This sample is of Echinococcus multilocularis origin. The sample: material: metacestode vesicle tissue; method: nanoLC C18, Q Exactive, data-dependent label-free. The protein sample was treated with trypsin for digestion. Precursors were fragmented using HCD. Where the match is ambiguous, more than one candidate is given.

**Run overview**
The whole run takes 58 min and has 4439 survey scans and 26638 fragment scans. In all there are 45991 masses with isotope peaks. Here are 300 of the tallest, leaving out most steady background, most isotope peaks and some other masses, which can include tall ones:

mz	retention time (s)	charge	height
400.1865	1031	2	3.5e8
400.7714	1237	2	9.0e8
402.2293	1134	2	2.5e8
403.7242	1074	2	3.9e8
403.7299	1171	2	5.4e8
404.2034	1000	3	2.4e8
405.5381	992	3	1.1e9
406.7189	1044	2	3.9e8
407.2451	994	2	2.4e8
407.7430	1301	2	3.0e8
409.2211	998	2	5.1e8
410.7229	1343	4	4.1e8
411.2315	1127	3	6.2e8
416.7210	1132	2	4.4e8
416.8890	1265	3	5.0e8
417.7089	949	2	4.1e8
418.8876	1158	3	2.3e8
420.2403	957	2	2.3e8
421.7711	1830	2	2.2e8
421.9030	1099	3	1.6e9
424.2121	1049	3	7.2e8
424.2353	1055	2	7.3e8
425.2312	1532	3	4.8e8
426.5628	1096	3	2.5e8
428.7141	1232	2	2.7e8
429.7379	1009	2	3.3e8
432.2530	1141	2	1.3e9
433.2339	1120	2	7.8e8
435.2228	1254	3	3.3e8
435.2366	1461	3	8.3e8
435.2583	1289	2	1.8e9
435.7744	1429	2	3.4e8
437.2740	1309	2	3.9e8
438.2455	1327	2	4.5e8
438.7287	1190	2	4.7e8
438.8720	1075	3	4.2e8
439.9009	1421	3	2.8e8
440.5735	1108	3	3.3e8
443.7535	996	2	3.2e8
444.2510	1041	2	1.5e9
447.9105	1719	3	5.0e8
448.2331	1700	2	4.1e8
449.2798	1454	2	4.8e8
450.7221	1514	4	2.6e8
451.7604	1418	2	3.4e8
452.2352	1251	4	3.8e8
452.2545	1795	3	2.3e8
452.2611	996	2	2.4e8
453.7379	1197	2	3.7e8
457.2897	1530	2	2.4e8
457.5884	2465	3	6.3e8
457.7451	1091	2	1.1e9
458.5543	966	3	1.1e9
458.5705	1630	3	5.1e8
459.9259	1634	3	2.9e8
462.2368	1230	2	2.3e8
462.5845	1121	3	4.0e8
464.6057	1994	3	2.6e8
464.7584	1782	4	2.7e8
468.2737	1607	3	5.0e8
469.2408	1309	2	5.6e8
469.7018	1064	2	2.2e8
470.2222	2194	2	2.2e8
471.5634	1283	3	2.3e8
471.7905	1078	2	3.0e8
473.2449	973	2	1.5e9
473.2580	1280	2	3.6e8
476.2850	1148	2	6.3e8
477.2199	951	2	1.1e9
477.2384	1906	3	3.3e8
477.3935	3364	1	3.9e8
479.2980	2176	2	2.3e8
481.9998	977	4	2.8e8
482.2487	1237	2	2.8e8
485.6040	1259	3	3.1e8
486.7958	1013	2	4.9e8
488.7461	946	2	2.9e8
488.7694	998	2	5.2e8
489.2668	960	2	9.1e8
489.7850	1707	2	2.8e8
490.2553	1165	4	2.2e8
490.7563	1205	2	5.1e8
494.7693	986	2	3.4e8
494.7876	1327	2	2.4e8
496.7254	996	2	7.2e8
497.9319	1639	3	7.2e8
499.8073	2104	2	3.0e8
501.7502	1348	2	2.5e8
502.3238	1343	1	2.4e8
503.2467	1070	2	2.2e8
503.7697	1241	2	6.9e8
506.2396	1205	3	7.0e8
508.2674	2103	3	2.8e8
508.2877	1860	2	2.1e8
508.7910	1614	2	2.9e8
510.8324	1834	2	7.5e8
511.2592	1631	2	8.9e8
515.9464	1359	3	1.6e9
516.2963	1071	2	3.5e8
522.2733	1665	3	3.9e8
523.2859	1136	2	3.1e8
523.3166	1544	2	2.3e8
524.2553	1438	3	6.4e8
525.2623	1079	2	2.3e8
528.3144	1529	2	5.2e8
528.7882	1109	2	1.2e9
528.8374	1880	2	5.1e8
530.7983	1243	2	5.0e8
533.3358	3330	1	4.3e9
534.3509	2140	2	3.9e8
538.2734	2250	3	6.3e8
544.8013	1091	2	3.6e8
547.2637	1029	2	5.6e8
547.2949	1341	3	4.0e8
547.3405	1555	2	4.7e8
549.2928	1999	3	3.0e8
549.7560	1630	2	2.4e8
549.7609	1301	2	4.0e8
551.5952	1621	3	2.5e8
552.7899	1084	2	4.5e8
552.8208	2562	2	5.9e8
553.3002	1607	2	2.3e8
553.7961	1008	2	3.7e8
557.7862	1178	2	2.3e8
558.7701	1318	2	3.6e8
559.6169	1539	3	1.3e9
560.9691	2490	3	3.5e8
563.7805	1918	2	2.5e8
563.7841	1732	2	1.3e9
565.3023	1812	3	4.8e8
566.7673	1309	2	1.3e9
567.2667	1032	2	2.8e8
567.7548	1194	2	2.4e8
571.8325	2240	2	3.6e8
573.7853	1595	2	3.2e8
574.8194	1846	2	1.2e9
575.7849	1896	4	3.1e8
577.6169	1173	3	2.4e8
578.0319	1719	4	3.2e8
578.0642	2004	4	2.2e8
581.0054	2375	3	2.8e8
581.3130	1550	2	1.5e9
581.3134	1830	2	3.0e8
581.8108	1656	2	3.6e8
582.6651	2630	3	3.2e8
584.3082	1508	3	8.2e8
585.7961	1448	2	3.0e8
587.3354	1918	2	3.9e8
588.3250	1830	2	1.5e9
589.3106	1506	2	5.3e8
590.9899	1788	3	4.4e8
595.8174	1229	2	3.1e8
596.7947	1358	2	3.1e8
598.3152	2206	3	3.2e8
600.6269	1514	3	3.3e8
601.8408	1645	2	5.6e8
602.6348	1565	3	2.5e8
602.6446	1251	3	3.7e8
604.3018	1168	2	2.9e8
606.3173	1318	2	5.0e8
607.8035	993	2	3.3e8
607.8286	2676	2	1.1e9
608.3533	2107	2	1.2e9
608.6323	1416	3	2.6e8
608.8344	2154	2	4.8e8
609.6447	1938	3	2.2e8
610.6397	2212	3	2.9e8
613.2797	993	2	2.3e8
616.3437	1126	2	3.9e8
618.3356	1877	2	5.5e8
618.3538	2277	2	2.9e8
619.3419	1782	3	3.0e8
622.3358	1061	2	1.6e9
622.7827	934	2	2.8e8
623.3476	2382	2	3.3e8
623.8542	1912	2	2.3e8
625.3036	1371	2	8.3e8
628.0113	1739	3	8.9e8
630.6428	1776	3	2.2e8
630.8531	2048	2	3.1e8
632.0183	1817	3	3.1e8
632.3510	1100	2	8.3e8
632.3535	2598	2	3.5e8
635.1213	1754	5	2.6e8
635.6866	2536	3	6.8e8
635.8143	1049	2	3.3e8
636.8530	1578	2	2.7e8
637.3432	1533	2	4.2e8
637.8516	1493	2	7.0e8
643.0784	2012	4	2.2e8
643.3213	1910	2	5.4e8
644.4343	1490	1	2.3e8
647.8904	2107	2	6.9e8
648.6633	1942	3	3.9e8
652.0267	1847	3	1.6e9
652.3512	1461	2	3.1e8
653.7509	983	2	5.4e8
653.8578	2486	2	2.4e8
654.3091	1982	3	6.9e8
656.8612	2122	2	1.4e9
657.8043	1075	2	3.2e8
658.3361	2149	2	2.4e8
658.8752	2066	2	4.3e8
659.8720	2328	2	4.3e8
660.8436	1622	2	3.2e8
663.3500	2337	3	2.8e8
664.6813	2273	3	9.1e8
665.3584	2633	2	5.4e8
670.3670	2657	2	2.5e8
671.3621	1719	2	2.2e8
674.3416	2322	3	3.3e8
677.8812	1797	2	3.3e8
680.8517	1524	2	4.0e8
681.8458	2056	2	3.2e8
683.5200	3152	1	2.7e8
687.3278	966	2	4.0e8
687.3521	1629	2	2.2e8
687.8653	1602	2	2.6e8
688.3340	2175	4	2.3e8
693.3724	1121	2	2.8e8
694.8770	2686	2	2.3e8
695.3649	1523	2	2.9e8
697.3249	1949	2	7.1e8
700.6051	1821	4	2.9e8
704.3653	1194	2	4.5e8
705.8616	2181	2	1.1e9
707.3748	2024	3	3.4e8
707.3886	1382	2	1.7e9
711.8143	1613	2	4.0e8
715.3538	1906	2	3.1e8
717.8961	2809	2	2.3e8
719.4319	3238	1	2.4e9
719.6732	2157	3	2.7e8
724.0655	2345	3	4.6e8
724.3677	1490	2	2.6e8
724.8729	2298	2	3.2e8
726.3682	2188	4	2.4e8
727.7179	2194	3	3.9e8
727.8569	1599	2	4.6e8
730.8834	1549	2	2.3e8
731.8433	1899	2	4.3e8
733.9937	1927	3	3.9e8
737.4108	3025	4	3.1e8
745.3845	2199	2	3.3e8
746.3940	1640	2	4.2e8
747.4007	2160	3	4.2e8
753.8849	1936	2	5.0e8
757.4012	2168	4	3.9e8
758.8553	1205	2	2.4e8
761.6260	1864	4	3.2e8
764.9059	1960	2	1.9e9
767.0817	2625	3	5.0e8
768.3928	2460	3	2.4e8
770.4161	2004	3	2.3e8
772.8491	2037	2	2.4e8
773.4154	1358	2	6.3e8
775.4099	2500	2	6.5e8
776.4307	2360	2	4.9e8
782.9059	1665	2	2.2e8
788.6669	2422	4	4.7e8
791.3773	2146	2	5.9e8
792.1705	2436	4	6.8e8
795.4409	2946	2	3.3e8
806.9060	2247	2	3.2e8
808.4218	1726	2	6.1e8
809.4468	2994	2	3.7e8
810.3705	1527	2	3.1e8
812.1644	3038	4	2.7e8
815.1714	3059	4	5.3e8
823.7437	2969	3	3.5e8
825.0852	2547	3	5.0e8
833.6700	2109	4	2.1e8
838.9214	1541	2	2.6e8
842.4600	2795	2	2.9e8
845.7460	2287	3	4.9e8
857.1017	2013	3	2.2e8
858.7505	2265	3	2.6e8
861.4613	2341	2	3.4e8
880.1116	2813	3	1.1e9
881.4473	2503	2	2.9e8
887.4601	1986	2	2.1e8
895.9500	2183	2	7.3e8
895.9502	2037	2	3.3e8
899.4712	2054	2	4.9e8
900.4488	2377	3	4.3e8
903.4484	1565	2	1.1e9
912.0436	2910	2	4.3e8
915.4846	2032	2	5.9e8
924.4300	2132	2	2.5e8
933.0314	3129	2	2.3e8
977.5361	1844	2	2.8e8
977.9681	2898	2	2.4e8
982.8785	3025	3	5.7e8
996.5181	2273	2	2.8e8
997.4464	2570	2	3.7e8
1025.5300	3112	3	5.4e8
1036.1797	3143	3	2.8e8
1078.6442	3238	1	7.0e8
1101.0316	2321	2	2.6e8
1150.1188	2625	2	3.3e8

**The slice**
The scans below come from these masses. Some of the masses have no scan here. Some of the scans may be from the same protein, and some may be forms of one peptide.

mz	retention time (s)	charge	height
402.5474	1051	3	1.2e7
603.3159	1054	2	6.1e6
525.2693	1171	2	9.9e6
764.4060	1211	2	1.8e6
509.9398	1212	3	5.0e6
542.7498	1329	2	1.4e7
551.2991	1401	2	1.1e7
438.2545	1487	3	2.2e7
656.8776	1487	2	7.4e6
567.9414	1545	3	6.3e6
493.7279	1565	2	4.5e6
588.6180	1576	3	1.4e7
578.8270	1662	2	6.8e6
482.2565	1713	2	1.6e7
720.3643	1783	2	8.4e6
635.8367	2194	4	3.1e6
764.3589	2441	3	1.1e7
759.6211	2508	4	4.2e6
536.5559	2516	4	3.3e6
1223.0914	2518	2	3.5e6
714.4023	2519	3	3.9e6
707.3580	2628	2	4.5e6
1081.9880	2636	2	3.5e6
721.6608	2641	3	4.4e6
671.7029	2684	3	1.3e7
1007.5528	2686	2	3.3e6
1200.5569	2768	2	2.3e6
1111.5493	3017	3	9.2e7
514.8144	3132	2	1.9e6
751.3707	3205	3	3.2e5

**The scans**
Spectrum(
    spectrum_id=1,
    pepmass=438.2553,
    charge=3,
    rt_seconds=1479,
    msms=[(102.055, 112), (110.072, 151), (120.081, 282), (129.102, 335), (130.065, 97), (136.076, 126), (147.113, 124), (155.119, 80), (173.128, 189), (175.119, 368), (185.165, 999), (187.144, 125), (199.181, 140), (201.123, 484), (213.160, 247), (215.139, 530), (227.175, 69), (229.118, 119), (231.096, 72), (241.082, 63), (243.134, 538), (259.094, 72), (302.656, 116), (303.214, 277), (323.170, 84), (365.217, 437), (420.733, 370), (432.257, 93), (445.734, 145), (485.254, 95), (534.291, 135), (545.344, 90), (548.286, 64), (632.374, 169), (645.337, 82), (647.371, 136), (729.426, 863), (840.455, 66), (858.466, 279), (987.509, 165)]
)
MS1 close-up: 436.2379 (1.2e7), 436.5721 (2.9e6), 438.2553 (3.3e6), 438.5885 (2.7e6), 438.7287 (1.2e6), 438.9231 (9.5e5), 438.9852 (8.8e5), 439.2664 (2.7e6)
What each peak is:
imm. E	102.055
int(SL-CO)	173.128
y1	175.119
a2	185.165
int(IL-CO)	199.181
int(SL)	201.123
b2	213.160
int(LE-CO)	215.139
int(IL)	227.175
int(EE-CO)	231.096
int(EE-H2O)	241.082
int(LE)	243.134
int(EE)	259.094
y2	303.214
y6^2	365.217
y7-H2O^2	420.733
y3	432.257
y8-H2O^2	485.254
y4	545.344
y5	632.374
y6	729.426
y7-H2O	840.455
y7	858.466
y8	987.509
Plausible peptides:
- VILEEPSLEKR | almost certain, 99%
Protein: Fimbrin (EmuJ_000786800, A0A068Y664)

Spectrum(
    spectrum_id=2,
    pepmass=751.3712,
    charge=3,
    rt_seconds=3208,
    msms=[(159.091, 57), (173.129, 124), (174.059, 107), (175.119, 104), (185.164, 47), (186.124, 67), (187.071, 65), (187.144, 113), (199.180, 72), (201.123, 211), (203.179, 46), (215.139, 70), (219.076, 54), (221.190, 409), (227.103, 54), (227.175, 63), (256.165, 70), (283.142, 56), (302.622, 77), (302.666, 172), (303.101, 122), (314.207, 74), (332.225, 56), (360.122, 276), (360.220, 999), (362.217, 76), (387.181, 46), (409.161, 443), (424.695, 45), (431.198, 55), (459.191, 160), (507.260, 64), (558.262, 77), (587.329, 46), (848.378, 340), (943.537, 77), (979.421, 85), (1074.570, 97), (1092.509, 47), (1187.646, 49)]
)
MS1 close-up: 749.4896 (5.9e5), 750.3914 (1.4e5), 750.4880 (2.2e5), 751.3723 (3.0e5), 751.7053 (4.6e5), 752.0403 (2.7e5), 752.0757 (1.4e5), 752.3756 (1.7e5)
What each peak is:
b1	174.059
int(GVV)	256.165
b2	303.101
b3	360.122
y7^2	424.695
a4	431.198
b4	459.191
y4	507.260
b5	558.262
y7	848.378
y8	979.421
y9	1092.509
Plausible peptides:
- [Acetyl]-MEGVVVGVLSFLMPEDC[Carbamidomethyl]VTK | highly likely, 90%
Protein: Solute carrier family 66 member 3 (EmuJ_000848400, A0A068Y8N6)

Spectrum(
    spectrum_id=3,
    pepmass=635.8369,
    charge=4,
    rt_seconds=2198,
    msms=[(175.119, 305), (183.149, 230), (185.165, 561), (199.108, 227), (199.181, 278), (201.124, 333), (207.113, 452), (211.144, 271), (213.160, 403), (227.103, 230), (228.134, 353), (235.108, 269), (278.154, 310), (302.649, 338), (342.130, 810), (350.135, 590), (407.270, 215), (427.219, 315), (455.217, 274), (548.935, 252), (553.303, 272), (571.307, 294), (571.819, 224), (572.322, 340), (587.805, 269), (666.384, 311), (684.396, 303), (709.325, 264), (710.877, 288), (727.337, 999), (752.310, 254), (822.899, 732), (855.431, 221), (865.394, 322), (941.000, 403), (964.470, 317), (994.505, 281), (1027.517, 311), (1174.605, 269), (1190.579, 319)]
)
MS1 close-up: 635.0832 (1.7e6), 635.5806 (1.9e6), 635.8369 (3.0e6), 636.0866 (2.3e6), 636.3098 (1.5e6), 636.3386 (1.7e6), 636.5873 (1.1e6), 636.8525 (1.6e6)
What each peak is:
a2	199.181
y4-NH3^2	235.108
int(PED)	342.130
int(PEDI)	455.217
y15^3	548.935
b6-H2O	553.303
b6	571.307
b7-H2O	666.384
b7	684.396
y7-H2O	709.325
y7	727.337
y15^2	822.899
y8	855.431
y10	1027.517
y11	1190.579
Plausible peptides:
- LLDAGTLLVPEDIYTAKPGSHSDK | highly likely, 90%
Protein: Fimbrin (EmuJ_000786800, A0A068Y664)

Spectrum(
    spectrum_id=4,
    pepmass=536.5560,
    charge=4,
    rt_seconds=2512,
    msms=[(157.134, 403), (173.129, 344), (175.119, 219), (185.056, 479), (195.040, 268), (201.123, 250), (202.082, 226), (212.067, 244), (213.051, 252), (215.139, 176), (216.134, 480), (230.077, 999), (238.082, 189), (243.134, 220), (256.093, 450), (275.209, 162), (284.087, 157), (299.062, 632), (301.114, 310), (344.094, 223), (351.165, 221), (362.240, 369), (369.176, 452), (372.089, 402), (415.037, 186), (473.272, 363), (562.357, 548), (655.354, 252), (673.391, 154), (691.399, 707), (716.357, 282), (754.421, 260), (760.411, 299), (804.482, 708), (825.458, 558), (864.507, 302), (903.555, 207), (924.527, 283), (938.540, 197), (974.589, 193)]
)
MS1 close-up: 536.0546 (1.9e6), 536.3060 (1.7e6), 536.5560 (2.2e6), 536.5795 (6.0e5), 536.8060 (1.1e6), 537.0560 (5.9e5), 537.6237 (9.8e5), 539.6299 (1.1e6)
What each peak is:
int(LS-CO)	173.129
int(LS)	201.123
a2	202.082
b2-H2O	212.067
b2-NH3	213.051
int(LE-CO)	215.139
int(SK)	216.134
b2	230.077
int(LE)	243.134
y2	275.209
b3-NH3	284.087
b3	301.114
y3	362.240
y5	562.357
y6-H2O	673.391
y6	691.399
y7	804.482
y16^2	864.507
y8	903.555
y9	974.589
Plausible peptides:
- DNALSNSRPIVAVLESISKK as its M+2 isotope | almost certain, 99%
Protein: Fimbrin (EmuJ_000786800, A0A068Y664)

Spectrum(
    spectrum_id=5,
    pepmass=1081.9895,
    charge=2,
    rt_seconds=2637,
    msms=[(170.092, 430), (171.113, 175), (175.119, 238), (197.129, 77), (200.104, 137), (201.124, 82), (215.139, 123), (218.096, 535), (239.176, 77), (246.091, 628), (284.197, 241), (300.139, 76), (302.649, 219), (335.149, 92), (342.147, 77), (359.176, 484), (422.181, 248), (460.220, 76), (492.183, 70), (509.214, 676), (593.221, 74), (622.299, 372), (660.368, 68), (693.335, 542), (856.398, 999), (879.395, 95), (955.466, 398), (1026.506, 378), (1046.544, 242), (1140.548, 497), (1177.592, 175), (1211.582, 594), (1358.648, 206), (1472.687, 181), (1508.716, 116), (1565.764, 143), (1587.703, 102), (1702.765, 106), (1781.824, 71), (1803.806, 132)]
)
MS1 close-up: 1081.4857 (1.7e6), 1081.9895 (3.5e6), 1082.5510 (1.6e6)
What each peak is:
int(AV)	171.113
y1	175.119
int(LT-H2O)	197.129
int(LS)	201.124
int(LT)	215.139
a2	218.096
b2	246.091
y2	335.149
b3-NH3	342.147
b3	359.176
y3	422.181
b4	460.220
y4-NH3	492.183
y4	509.214
y5	622.299
y6	693.335
y7	856.398
y8	955.466
y9	1026.506
y10	1140.548
y11	1211.582
y12	1358.648
y13	1472.687
y15	1702.765
y16	1803.806
Plausible peptides:
- NMLTDDNFANAVYALSSC[Carbamidomethyl]R as its M+1 isotope | almost certain, 99%
Protein: Fimbrin (EmuJ_000786800, A0A068Y664)

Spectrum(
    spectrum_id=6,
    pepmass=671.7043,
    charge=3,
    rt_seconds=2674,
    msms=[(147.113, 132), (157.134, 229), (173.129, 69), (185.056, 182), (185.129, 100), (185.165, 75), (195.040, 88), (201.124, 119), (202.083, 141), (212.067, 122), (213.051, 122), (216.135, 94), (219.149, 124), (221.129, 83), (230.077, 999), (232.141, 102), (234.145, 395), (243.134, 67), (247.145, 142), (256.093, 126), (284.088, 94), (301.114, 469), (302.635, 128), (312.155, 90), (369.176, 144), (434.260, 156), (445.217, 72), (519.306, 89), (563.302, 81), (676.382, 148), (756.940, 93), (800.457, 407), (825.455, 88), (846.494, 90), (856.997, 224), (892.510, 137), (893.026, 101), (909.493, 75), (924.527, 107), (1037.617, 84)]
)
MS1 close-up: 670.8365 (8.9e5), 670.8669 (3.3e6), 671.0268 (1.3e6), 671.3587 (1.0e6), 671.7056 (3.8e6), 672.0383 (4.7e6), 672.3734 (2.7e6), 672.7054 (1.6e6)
What each peak is:
y1	147.113
int(AL-CO)	157.134
int(LS-CO)	173.129
int(AL)	185.129
int(LS)	201.124
a2	202.083
b2-H2O	212.067
b2-NH3	213.051
y2-H2O	216.135
b2	230.077
y2	234.145
int(LE)	243.134
b3-NH3	284.088
b3	301.114
y4	434.260
int(SNSR)	445.217
y5	563.302
y6	676.382
y14^2	756.940
y15^2	800.457
y8	846.494
y16^2	856.997
y17^2	892.510
Plausible peptides:
- DNALSNSRPIVAVLESISK | almost certain, 99%
Protein: Fimbrin (EmuJ_000786800, A0A068Y664)

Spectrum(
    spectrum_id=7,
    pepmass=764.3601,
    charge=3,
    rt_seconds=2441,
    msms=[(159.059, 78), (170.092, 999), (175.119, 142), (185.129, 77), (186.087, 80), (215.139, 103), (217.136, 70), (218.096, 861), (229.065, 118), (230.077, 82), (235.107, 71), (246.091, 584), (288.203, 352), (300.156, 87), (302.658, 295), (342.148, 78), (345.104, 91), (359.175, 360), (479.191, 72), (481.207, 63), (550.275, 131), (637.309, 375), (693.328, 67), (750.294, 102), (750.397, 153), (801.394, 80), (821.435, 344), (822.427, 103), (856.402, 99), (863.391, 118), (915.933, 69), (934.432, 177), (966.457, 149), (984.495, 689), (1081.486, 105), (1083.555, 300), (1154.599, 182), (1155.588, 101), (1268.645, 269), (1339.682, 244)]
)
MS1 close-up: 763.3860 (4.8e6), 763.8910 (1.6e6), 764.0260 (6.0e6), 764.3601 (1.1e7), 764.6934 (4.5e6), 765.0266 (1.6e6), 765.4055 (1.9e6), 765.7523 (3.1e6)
What each peak is:
int(AL)	185.129
int(AN)	186.087
int(LT)	215.139
a2	218.096
b2-NH3	229.065
int(DN)	230.077
int(YA)	235.107
b2	246.091
b3-NH3	342.148
int(DDN)	345.104
b3	359.175
y4	550.275
y5	637.309
y6	750.397
y7	821.435
y16^2	915.933
y17^2	966.457
y8	984.495
y9	1083.555
y10	1154.599
y11	1268.645
y12	1339.682
Plausible peptides:
- NMLTDDNFANAVYALSSC[Carbamidomethyl]RK as its M+1 isotope | almost certain, 99%
Protein: Fimbrin (EmuJ_000786800, A0A068Y664)

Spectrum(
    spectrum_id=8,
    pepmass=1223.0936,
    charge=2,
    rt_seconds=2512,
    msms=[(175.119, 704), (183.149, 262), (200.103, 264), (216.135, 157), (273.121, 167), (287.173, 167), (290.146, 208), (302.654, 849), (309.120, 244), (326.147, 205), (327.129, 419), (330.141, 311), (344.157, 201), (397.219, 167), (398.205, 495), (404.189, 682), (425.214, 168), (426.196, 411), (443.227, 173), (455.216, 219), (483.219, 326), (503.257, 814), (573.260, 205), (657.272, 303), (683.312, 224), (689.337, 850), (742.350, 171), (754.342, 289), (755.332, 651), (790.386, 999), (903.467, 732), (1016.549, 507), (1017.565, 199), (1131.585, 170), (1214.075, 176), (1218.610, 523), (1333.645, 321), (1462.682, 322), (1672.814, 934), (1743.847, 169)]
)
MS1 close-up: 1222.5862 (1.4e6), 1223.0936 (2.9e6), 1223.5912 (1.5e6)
What each peak is:
y1	175.119
b2	200.103
y2-NH3	273.121
y2	290.146
b4-H2O	326.147
b4-NH3	327.129
int(GSNA)	330.141
b4	344.157
y3	404.189
b5-H2O	425.214
b5-NH3	426.196
b5	443.227
int(PIED)	455.216
b6-NH3	483.219
y4	503.257
int(PIEDSD)	657.272
b8-H2O	683.312
y5	689.337
b9-H2O	754.342
b9-NH3	755.332
y6	790.386
y7	903.467
y8	1016.549
y9	1131.585
p-NH3^2	1214.075
y10	1218.610
y11	1333.645
y12	1462.682
y14	1672.814
y15	1743.847
Plausible peptides:
- QASGVGSNAPIEDSDILTWVNDR as its M+1 isotope | almost certain, 99%
Protein: Fimbrin (EmuJ_000786800, A0A068Y664)

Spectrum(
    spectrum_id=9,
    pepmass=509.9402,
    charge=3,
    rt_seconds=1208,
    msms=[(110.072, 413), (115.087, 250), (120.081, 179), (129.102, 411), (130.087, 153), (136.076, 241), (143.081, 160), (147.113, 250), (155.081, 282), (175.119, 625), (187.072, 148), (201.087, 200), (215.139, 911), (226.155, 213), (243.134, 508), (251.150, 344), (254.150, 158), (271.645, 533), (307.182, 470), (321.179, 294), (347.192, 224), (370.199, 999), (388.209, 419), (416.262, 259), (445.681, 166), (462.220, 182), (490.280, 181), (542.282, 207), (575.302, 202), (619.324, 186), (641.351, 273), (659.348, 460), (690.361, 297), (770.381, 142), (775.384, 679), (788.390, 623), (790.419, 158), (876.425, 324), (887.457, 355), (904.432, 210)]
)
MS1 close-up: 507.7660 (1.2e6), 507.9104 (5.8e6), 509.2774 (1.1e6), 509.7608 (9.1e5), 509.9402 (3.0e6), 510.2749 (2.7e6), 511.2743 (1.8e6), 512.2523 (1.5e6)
What each peak is:
imm. H	110.072
int(PG)	155.081
y1	175.119
b4^2	243.134
b2	251.150
int(PGV)	254.150
b5^2	271.645
b6^2	321.179
b3-H2O	370.199
b3	388.209
y3	416.262
b5	542.282
b6	641.351
y5	659.348
y6-H2O	770.381
y6	788.390
y7	887.457
Plausible peptides:
- HLHPGVVENELQR | almost certain, 99%
Protein: SLIT and NTRK protein 5 (EmuJ_000485000, A0A068Y5M8)
Probable second peptide in the scan: LEAELDAEK [z=2] - y1 147.113, y3 347.192, y4 462.220, y5 575.302, y7 775.384

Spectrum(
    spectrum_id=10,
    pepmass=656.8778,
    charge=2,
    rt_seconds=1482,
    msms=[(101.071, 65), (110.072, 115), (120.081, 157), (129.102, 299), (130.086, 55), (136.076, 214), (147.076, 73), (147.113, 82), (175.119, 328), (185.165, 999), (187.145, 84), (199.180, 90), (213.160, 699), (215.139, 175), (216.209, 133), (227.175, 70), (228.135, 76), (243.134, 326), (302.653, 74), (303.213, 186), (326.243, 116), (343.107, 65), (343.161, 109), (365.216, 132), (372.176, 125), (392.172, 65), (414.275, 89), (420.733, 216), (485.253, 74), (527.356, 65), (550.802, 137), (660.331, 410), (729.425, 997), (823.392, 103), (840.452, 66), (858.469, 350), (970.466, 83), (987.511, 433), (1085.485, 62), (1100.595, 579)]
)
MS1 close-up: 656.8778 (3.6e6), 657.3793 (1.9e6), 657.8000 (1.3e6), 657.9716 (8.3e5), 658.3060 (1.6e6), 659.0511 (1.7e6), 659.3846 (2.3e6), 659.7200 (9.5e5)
Same neutral mass as scan 1, at another charge and at about the same time. Shared peaks include that scan's b2, y1, y2, y6, y6^2, y7 and y8.
What each peak is:
y1	175.119
a2	185.165
int(IL-CO)	199.180
b2	213.160
int(LE-CO)	215.139
int(IL)	227.175
int(LE)	243.134
y2	303.213
b3	326.243
y6^2	365.216
int(LEE)	372.176
y7-H2O^2	420.733
y8-H2O^2	485.253
y9^2	550.802
y6	729.425
y7-H2O	840.452
y7	858.469
y8	987.511
y9	1100.595
Plausible peptides:
- VILEEPSLEKR | almost certain, 99%
Protein: Fimbrin (EmuJ_000786800, A0A068Y664)

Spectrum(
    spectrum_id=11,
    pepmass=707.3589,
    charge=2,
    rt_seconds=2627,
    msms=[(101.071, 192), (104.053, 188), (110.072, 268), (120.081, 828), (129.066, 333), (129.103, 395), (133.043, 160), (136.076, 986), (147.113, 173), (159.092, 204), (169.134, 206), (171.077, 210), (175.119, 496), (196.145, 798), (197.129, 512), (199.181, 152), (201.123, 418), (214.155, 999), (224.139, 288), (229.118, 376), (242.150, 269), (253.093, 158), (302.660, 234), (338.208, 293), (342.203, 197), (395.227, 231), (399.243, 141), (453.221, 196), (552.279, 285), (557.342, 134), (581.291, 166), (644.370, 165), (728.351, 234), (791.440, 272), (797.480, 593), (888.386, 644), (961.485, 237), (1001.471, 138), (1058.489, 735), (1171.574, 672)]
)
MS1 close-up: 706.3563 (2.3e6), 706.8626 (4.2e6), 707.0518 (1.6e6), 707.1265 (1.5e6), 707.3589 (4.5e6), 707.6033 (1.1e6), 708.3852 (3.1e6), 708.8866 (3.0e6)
What each peak is:
a1	101.071
imm. M	104.053
imm. F	120.081
imm. C(cam)	133.043
y1	175.119
a2	214.155
b2-H2O	224.139
b2	242.150
b3-NH3	338.208
b4-NH3	395.227
y3	453.221
y4	581.291
y5	728.351
y6	888.386
y7	1001.471
y8	1058.489
y9	1171.574
Plausible peptides:
- QILGLC[Carbamidomethyl]FQFMR as its M+1 isotope | highly likely, 90%
Protein: Fimbrin (EmuJ_000786800, A0A068Y664)

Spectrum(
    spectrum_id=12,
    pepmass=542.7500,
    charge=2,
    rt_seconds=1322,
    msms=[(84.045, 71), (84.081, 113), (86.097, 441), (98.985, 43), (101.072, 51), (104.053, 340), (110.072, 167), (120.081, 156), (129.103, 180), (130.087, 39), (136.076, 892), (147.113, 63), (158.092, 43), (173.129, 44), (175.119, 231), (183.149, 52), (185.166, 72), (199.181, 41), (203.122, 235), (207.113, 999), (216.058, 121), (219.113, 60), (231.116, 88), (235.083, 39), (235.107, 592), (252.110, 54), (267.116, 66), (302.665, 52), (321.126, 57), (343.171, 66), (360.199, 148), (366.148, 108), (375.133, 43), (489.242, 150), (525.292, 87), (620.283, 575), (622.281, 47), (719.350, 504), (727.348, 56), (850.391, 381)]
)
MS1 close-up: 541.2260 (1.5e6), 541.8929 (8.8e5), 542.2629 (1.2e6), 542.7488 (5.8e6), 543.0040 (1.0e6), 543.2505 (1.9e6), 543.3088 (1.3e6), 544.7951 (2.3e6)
What each peak is:
imm. E-H2O	84.045
imm. M	104.053
imm. Y	136.076
y1-NH3	158.092
y1	175.119
int(MV-CO)	203.122
a2	207.113
int(MV)	231.116
b2	235.107
y3-NH3	343.171
y3	360.199
b3	366.148
int(MEN)	375.133
y4	489.242
y5	620.283
y6	719.350
y7	850.391
Plausible peptides:
- AYMVMENAR | almost certain, 99%
Protein: Fimbrin (EmuJ_000786800, A0A068Y664)

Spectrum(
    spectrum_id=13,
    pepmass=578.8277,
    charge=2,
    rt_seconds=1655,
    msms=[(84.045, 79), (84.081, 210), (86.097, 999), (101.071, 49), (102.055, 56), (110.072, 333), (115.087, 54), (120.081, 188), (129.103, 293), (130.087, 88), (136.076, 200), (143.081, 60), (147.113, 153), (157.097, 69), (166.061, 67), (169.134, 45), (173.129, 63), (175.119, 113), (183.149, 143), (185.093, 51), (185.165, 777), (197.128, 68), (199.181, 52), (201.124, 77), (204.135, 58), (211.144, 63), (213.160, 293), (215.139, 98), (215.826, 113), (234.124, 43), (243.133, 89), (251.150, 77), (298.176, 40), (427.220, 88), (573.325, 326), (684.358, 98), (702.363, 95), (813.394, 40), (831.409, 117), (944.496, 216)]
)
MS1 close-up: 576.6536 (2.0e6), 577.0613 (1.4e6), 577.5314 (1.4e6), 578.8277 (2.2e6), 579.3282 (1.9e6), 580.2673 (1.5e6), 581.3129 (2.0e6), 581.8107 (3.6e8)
Compared with scan 10, this peptide measures about 156.10 Da lighter. Shared peaks include that scan's b2. Moved by the same mass: scan 10's y2 to 147.113 (y1 here), y6 to 573.325 (y5 here), y7 to 702.363 (y6 here), y8 to 831.409 (y7 here), y9 to 944.496 (y8 here).
What each peak is:
imm. E-H2O	84.045
imm. K-NH3	84.081
imm. L/I	86.097
imm. E	102.055
y1-H2O	129.103
y1-NH3	130.087
y1	147.113
int(PS-CO)	157.097
int(SL-CO)	173.129
int(PS)	185.093
a2	185.165
int(SL)	201.124
b2	213.160
int(LE-CO)	215.139
int(LE)	243.133
int(PSL)	298.176
int(EPSL)	427.220
y5	573.325
y6-H2O	684.358
y6	702.363
y7-H2O	813.394
y7	831.409
y8	944.496
Plausible peptides:
- VILEEPSLEK | almost certain, 99%
Protein: Fimbrin (EmuJ_000786800, A0A068Y664)

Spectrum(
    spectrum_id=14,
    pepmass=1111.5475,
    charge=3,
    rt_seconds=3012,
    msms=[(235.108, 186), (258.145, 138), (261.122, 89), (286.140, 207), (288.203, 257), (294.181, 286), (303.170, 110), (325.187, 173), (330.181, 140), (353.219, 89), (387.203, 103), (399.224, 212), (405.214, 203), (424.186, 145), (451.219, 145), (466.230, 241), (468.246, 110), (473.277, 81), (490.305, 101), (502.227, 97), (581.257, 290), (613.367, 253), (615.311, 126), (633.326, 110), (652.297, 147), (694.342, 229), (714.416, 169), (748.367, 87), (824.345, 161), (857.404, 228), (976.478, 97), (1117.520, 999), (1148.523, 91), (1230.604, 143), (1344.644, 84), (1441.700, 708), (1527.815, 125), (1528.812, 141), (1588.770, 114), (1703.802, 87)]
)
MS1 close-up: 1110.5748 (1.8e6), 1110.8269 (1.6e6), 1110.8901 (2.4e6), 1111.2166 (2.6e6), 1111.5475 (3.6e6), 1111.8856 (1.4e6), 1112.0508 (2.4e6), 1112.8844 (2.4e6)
What each peak is:
y2	288.203
y5	613.367
b5	633.326
y6	714.416
Plausible peptides:
- RLTN[Deamidated]FTTDLC[Carbamidomethyl]DSEIYATLMEQITPLDLR as its M+2 isotope | about even, 55%
Protein: Fimbrin (EmuJ_000786800, A0A068Y664), if the peptide is right

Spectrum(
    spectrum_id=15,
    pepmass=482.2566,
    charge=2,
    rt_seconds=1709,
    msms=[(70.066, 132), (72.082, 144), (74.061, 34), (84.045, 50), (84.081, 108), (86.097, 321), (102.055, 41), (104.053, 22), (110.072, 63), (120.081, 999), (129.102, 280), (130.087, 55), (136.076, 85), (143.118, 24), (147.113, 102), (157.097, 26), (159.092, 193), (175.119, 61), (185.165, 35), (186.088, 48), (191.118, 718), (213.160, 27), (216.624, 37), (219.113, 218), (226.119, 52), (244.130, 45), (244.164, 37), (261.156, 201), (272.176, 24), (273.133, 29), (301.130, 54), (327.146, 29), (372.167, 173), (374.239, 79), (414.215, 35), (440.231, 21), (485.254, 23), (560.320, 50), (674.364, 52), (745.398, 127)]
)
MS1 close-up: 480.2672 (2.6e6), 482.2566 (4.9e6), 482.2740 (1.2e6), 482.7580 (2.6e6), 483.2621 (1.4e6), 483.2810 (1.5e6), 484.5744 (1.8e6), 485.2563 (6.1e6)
What each peak is:
imm. K-NH3	84.081
imm. L/I	86.097
imm. F	120.081
y1-H2O	129.102
y1-NH3	130.087
y1	147.113
imm. W	159.092
int(AN)	186.088
a2	191.118
b2	219.113
y2-NH3	244.130
y2	261.156
int(NW-CO)	273.133
int(NW)	301.130
int(ANW)	372.167
y3	374.239
int(NWI)	414.215
int(ANWI)	485.254
y4	560.320
y5	674.364
y6	745.398
Plausible peptides:
- AFANWINK | almost certain, 99%
Protein: Fimbrin (EmuJ_000786800, A0A068Y664)

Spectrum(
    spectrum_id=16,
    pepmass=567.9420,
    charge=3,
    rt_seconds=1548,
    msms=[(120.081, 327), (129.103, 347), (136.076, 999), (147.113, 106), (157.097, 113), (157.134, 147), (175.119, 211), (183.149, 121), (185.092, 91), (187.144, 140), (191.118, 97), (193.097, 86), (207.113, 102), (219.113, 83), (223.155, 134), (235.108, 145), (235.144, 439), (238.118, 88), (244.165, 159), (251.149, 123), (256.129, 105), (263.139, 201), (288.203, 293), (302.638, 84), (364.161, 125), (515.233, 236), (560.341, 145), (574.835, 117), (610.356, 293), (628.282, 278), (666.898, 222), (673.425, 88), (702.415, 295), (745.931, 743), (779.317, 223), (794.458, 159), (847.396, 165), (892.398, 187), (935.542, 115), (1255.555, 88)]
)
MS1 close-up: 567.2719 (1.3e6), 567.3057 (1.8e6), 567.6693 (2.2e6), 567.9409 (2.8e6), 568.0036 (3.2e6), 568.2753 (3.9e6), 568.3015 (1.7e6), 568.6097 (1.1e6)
What each peak is:
y1-H2O	129.103
imm. Y	136.076
y1	147.113
a2	235.144
y2	244.165
b2	263.139
int(PEH)	364.161
y8^2	515.233
y10^2	628.282
y6	779.317
y7	892.398
y10	1255.555
Plausible peptides:
- VYALPEHIC[Carbamidomethyl]TC[Carbamidomethyl]NPK | almost certain, 99%
Protein: Fimbrin (EmuJ_000786800, A0A068Y664)

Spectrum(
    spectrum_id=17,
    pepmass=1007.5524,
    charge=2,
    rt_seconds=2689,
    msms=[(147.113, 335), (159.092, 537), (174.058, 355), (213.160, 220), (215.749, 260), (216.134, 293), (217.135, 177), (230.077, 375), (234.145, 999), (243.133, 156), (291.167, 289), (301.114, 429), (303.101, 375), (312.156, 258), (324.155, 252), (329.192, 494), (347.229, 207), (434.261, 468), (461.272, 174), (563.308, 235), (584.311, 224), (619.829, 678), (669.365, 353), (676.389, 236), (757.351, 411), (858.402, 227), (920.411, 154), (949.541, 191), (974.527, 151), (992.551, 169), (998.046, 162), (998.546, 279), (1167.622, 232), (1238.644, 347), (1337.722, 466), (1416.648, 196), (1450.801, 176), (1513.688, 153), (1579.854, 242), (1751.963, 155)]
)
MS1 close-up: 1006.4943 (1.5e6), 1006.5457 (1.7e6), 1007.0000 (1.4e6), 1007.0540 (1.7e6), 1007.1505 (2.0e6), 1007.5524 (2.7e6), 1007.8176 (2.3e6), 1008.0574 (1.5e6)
What each peak is:
y1	147.113
int(IV)	213.160
y2-H2O	216.134
b2	230.077
y2	234.145
int(LE)	243.133
b3	301.114
y3	347.229
y4	434.261
y5	563.308
b11^2	584.311
b12^2	619.829
b13^2	669.365
y6	676.389
b8	858.402
y18^2	949.541
p-H2O^2	998.046
p-NH3^2	998.546
b11	1167.622
b12	1238.644
b13	1337.722
b14	1450.801
b15	1579.854
Plausible peptides:
- DNALSNSRPIVAVLESISK as its M+1 isotope | almost certain, 99%
Protein: Fimbrin (EmuJ_000786800, A0A068Y664)

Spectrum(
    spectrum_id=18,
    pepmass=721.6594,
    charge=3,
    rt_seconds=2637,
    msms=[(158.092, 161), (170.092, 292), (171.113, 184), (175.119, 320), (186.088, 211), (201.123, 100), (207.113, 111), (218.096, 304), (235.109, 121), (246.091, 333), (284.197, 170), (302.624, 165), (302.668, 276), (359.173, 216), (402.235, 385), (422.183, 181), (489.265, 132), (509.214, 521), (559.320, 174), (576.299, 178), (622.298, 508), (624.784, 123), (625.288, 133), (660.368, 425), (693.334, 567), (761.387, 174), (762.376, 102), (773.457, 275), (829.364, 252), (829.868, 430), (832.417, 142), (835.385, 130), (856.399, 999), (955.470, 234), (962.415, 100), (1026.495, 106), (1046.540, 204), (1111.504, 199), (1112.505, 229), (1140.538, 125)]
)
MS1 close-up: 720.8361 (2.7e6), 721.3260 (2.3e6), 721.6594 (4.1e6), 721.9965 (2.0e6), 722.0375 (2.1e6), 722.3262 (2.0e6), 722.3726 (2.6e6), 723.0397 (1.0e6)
What each peak is:
y1-NH3	158.092
int(AV)	171.113
y1	175.119
int(AN)	186.088
int(LS)	201.123
int(YA-CO)	207.113
a2	218.096
int(YA)	235.109
b2	246.091
b3	359.173
y3	422.183
y4	509.214
y5	622.298
y6	693.334
y7	856.399
y8	955.470
y9	1026.495
y10	1140.538
Plausible peptides:
- NMLTDDNFANAVYALSSC[Carbamidomethyl]R as its M+1 isotope | highly likely, 95%
Protein: Fimbrin (EmuJ_000786800, A0A068Y664)

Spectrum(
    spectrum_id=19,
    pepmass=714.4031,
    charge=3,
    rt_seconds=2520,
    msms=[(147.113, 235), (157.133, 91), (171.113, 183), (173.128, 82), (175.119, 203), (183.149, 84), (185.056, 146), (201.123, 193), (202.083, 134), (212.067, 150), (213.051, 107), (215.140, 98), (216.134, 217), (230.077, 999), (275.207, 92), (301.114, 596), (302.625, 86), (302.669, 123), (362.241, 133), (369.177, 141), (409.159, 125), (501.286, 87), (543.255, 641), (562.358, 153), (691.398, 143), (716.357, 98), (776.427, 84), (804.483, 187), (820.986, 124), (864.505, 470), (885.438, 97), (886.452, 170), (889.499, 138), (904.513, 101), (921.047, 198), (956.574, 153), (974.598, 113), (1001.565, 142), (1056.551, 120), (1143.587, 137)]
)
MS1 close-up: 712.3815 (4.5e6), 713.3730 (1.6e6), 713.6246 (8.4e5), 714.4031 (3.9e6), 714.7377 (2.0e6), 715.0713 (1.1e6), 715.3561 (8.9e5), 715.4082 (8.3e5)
Against scan 6, this peptide measures about 128.10 Da heavier. The peaks in common include that scan's b2, b3 and y1. Shifted by that mass: that scan's y2 to 362.241 (y3 here), y4 to 562.358 (y5 here), y5 to 691.398 (y6 here), y6 to 804.483 (y7 here), y8 to 974.598 (y9 here).
What each peak is:
y1	147.113
int(VA)	171.113
int(LS-CO)	173.128
int(LS)	201.123
a2	202.083
b2-H2O	212.067
b2-NH3	213.051
int(SK)	216.134
b2	230.077
y2	275.207
b3	301.114
y3	362.241
y5	562.358
y6	691.398
y7	804.483
y15^2	820.986
y16^2	864.505
y17^2	921.047
y18^2	956.574
y9	974.598
Plausible peptides:
- DNALSNSRPIVAVLESISKK | almost certain, 99%
Protein: Fimbrin (EmuJ_000786800, A0A068Y664)

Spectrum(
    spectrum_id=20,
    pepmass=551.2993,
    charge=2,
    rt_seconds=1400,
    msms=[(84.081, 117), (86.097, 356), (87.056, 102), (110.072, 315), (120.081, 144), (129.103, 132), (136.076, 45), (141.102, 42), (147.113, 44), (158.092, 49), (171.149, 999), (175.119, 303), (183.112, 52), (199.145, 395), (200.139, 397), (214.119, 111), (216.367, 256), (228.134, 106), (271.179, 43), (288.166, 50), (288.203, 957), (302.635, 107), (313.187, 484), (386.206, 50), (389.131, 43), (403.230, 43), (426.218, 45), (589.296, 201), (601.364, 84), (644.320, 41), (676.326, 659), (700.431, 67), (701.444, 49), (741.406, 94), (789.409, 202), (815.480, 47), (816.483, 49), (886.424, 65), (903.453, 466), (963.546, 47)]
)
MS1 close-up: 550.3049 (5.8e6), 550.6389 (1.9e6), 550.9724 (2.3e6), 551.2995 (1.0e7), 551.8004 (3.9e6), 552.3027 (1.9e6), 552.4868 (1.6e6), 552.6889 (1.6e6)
What each peak is:
imm. L/I	86.097
imm. N	87.056
y1-NH3	158.092
a2	171.149
y1	175.119
b2	199.145
int(NI-CO)	200.139
int(VN)	214.119
int(NI)	228.134
y2-NH3	271.179
y2	288.203
b3	313.187
y3-NH3	386.206
int(SGED)	389.131
y3	403.230
y5	589.296
y6	676.326
y7	789.409
y8-NH3	886.424
y8	903.453
Plausible peptides:
- VVNISGEDIR | almost certain, 98%
Protein: Fimbrin (EmuJ_000786800, A0A068Y664)

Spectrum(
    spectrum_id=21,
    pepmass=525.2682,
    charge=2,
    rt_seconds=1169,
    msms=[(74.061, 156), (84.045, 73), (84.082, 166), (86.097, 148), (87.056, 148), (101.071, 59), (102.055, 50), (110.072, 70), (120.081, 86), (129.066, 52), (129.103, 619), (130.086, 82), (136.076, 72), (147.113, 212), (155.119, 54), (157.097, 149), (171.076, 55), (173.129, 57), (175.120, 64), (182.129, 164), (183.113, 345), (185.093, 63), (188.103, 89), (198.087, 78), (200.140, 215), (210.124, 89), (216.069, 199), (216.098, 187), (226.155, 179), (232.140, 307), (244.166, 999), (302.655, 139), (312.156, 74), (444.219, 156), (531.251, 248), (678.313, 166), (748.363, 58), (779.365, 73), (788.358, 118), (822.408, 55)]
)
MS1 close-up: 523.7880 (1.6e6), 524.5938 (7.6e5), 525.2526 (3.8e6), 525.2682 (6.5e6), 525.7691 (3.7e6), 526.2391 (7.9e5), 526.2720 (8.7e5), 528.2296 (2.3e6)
What each peak is:
imm. T	74.061
imm. Q-NH3	84.045
imm. K-NH3	84.082
imm. N	87.056
a1	101.071
imm. F	120.081
y1-H2O	129.103
y1-NH3	130.086
y1	147.113
a2	200.140
b2-H2O	210.124
y2-H2O	226.155
y2	244.166
b3-NH3	312.156
b7-H2O	788.358
y7	822.408
Plausible peptides:
- QVTTNFDPK | highly likely, 90%
Protein: Fimbrin (EmuJ_000786800, A0A068Y664)

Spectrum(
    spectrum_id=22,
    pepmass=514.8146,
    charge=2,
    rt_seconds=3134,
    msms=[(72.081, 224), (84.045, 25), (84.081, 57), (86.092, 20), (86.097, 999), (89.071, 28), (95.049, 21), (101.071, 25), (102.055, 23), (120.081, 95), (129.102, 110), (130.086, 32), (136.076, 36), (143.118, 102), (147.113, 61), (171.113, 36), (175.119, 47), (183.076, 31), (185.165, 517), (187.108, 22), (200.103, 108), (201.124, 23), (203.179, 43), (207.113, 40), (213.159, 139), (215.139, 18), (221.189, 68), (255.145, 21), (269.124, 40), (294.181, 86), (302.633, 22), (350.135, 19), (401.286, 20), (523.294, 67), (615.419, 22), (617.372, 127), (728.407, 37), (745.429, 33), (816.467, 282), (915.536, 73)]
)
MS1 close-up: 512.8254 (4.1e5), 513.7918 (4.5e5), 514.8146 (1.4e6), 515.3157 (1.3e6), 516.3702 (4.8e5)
What each peak is:
imm. V	72.081
imm. E-H2O	84.045
imm. L/I	86.097
imm. E	102.055
int(VA-CO)	143.118
int(VA)	171.113
y1	175.119
a2	185.165
b2	213.159
y6-NH3	728.407
y6	745.429
y7	816.467
y8	915.536
Plausible peptides:
- LVAELATRR | about even, 55%
Protein: Vacuolar ATPase assembly protein VMA22 (EmuJ_000222100, A0A087W1N4), if the peptide is right

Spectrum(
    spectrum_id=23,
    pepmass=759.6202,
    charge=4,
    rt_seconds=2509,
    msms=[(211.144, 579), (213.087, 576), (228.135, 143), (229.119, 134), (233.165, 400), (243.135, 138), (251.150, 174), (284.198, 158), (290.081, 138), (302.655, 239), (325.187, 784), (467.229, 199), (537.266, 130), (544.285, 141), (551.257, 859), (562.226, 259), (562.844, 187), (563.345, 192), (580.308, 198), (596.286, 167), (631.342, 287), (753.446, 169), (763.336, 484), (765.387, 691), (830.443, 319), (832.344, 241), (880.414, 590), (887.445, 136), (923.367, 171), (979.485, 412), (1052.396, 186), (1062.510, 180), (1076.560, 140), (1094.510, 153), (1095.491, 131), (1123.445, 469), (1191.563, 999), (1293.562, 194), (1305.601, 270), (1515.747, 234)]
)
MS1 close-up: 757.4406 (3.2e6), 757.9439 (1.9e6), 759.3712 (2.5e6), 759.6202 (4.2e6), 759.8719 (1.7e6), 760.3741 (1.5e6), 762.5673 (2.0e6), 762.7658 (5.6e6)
What each peak is:
int(IP)	211.144
int(DP)	213.087
int(IN)	228.135
b2	251.150
int(LGL)	284.198
int(C[Carbamidomethyl]E)	290.081
int(PIN)	325.187
y3	467.229
int(PINPD)	537.266
b5	551.257
b10^2	562.226
y4	580.308
y10^2	596.286
b7	763.336
y6	765.387
y7	880.414
b8	923.367
y8	979.485
y9	1094.510
b10	1123.445
y10	1191.563
b12	1293.562
y11	1305.601
y13	1515.747
Plausible peptides:
- HLQGDPDC[Carbamidomethyl]EALGLIPINPDVDGQLYER as its M+1 isotope | almost certain, 99%
Protein: Fimbrin (EmuJ_000786800, A0A068Y664)

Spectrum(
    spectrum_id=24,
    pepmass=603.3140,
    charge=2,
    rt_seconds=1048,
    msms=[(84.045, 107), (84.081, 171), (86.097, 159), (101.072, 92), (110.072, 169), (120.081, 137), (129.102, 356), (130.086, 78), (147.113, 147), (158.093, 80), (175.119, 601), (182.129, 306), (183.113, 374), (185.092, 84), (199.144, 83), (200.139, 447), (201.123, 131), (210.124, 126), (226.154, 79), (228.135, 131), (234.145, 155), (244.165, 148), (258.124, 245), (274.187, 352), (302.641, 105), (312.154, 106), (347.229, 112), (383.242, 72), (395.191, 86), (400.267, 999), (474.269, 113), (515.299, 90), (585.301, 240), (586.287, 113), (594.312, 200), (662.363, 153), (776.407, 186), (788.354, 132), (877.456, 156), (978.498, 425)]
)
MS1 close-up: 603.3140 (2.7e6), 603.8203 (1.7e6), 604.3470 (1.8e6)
What each peak is:
imm. Q-NH3	84.045
imm. K-NH3	84.081
a1	101.072
imm. F	120.081
y1-NH3	158.093
y1	175.119
int(VT-H2O)	183.113
a2	200.139
int(VT)	201.123
b2-H2O	210.124
int(PK)	226.154
b2	228.135
b3-NH3	312.154
y3-NH3	383.242
y3	400.267
y4	515.299
p-H2O^2	594.312
y5	662.363
y6	776.407
b7-H2O	788.354
y7	877.456
y8	978.498
Plausible peptides:
- QVTTNFDPKR | highly likely, 90%
Protein: Fimbrin (EmuJ_000786800, A0A068Y664)

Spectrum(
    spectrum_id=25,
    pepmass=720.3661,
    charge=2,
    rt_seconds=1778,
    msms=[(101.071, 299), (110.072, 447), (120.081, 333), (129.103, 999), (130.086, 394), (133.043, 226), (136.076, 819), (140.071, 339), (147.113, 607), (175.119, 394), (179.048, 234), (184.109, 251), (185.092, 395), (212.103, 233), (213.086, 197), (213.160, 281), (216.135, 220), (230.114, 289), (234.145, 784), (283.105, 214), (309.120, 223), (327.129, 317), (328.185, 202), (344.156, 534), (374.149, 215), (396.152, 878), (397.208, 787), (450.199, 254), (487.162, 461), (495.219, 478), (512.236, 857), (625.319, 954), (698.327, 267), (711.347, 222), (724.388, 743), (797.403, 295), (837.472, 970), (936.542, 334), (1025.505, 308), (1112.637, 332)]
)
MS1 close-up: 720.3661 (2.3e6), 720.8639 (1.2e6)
What each peak is:
a1	101.071
y1-H2O	129.103
y1-NH3	130.086
imm. C(cam)	133.043
imm. Y	136.076
y1	147.113
b2-H2O	212.103
b2-NH3	213.086
int(VL)	213.160
y2-H2O	216.135
b2	230.114
y2	234.145
b3-NH3	327.129
int(VID)	328.185
b3	344.156
int(NC[Carbamidomethyl]V)	374.149
y3	397.208
b4-NH3	487.162
y4	512.236
y5	625.319
b6-H2O	698.327
y6	724.388
b7-H2O	797.403
y7	837.472
y8	936.542
b9-H2O	1025.505
Plausible peptides:
- QTNC[Carbamidomethyl]VLVIDYSK | almost certain, 99%
Protein: Fimbrin (EmuJ_000786800, A0A068Y664)

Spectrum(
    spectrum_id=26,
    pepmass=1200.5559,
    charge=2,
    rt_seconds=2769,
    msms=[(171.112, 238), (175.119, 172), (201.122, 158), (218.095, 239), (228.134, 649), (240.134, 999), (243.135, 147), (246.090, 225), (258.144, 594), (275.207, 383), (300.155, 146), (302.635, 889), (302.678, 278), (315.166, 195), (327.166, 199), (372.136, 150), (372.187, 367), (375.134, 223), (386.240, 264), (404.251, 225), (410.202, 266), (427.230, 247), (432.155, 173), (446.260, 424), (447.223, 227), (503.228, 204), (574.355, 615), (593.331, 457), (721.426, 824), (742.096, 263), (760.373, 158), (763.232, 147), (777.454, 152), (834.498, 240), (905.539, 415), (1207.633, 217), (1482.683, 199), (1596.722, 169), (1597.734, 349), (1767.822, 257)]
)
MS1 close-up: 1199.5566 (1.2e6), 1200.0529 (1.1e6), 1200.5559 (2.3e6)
What each peak is: none
Plausible peptides: no confident match

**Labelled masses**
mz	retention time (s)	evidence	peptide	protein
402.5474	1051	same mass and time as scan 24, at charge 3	QVTTNFDPKR	Fimbrin (A0A068Y664)
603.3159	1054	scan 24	QVTTNFDPKR	Fimbrin (A0A068Y664)
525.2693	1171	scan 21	QVTTNFDPK	Fimbrin (A0A068Y664)
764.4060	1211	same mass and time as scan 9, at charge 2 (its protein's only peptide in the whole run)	HLHPGVVENELQR	SLIT and NTRK protein 5 (A0A068Y5M8) (rests on one peptide)
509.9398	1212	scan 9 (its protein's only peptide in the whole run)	HLHPGVVENELQR	SLIT and NTRK protein 5 (A0A068Y5M8) (rests on one peptide)
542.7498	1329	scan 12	AYMVMENAR	Fimbrin (A0A068Y664)
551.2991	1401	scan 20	VVNISGEDIR	Fimbrin (A0A068Y664)
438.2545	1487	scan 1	VILEEPSLEKR	Fimbrin (A0A068Y664)
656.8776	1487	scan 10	VILEEPSLEKR	Fimbrin (A0A068Y664)
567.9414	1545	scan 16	VYALPEHIC[Carbamidomethyl]TC[Carbamidomethyl]NPK	Fimbrin (A0A068Y664)
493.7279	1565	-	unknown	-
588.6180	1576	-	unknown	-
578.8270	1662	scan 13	VILEEPSLEK	Fimbrin (A0A068Y664)
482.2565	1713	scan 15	AFANWINK	Fimbrin (A0A068Y664)
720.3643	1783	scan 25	QTNC[Carbamidomethyl]VLVIDYSK	Fimbrin (A0A068Y664)
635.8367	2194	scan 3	LLDAGTLLVPEDIYTAKPGSHSDK	Fimbrin (A0A068Y664)
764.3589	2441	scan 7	NMLTDDNFANAVYALSSC[Carbamidomethyl]RK as its M+1 isotope	Fimbrin (A0A068Y664)
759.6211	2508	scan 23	HLQGDPDC[Carbamidomethyl]EALGLIPINPDVDGQLYER as its M+1 isotope	Fimbrin (A0A068Y664)
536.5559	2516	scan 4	DNALSNSRPIVAVLESISKK as its M+2 isotope	Fimbrin (A0A068Y664)
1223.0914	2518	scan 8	QASGVGSNAPIEDSDILTWVNDR as its M+1 isotope	Fimbrin (A0A068Y664)
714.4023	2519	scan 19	DNALSNSRPIVAVLESISKK	Fimbrin (A0A068Y664)
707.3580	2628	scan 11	QILGLC[Carbamidomethyl]FQFMR as its M+1 isotope	Fimbrin (A0A068Y664)
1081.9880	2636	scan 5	NMLTDDNFANAVYALSSC[Carbamidomethyl]R as its M+1 isotope	Fimbrin (A0A068Y664)
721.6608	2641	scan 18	NMLTDDNFANAVYALSSC[Carbamidomethyl]R as its M+1 isotope	Fimbrin (A0A068Y664)
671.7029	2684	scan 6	DNALSNSRPIVAVLESISK	Fimbrin (A0A068Y664)
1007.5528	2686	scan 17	DNALSNSRPIVAVLESISK as its M+1 isotope	Fimbrin (A0A068Y664)
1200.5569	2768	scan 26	unknown	-
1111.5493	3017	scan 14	RLTN[Deamidated]FTTDLC[Carbamidomethyl]DSEIYATLMEQITPLDLR as its M+2 isotope (uncertain)	Fimbrin (A0A068Y664), if the peptide is right
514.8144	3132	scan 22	LVAELATRR (uncertain)	Vacuolar ATPase assembly protein VMA22 (A0A087W1N4), if the peptide is right
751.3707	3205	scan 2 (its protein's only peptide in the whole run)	[Acetyl]-MEGVVVGVLSFLMPEDC[Carbamidomethyl]VTK	Solute carrier family 66 member 3 (A0A068Y8N6) (rests on one peptide)

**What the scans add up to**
- Scans 1, 3, 4, 5, 6, 7, 8, 10, 11, 12, 13, 15, 16, 17, 18, 19, 20, 21, 23, 24 and 25: 17 peptides of Fimbrin (EmuJ_000786800, A0A068Y664). These scans cover residues 113-147, 314-357, 433-442, 448-459, 465-474, 480-490, 499-521, 535-554, 559-578 and 583-596 of its 618 residues. Scan 14 may belong here too.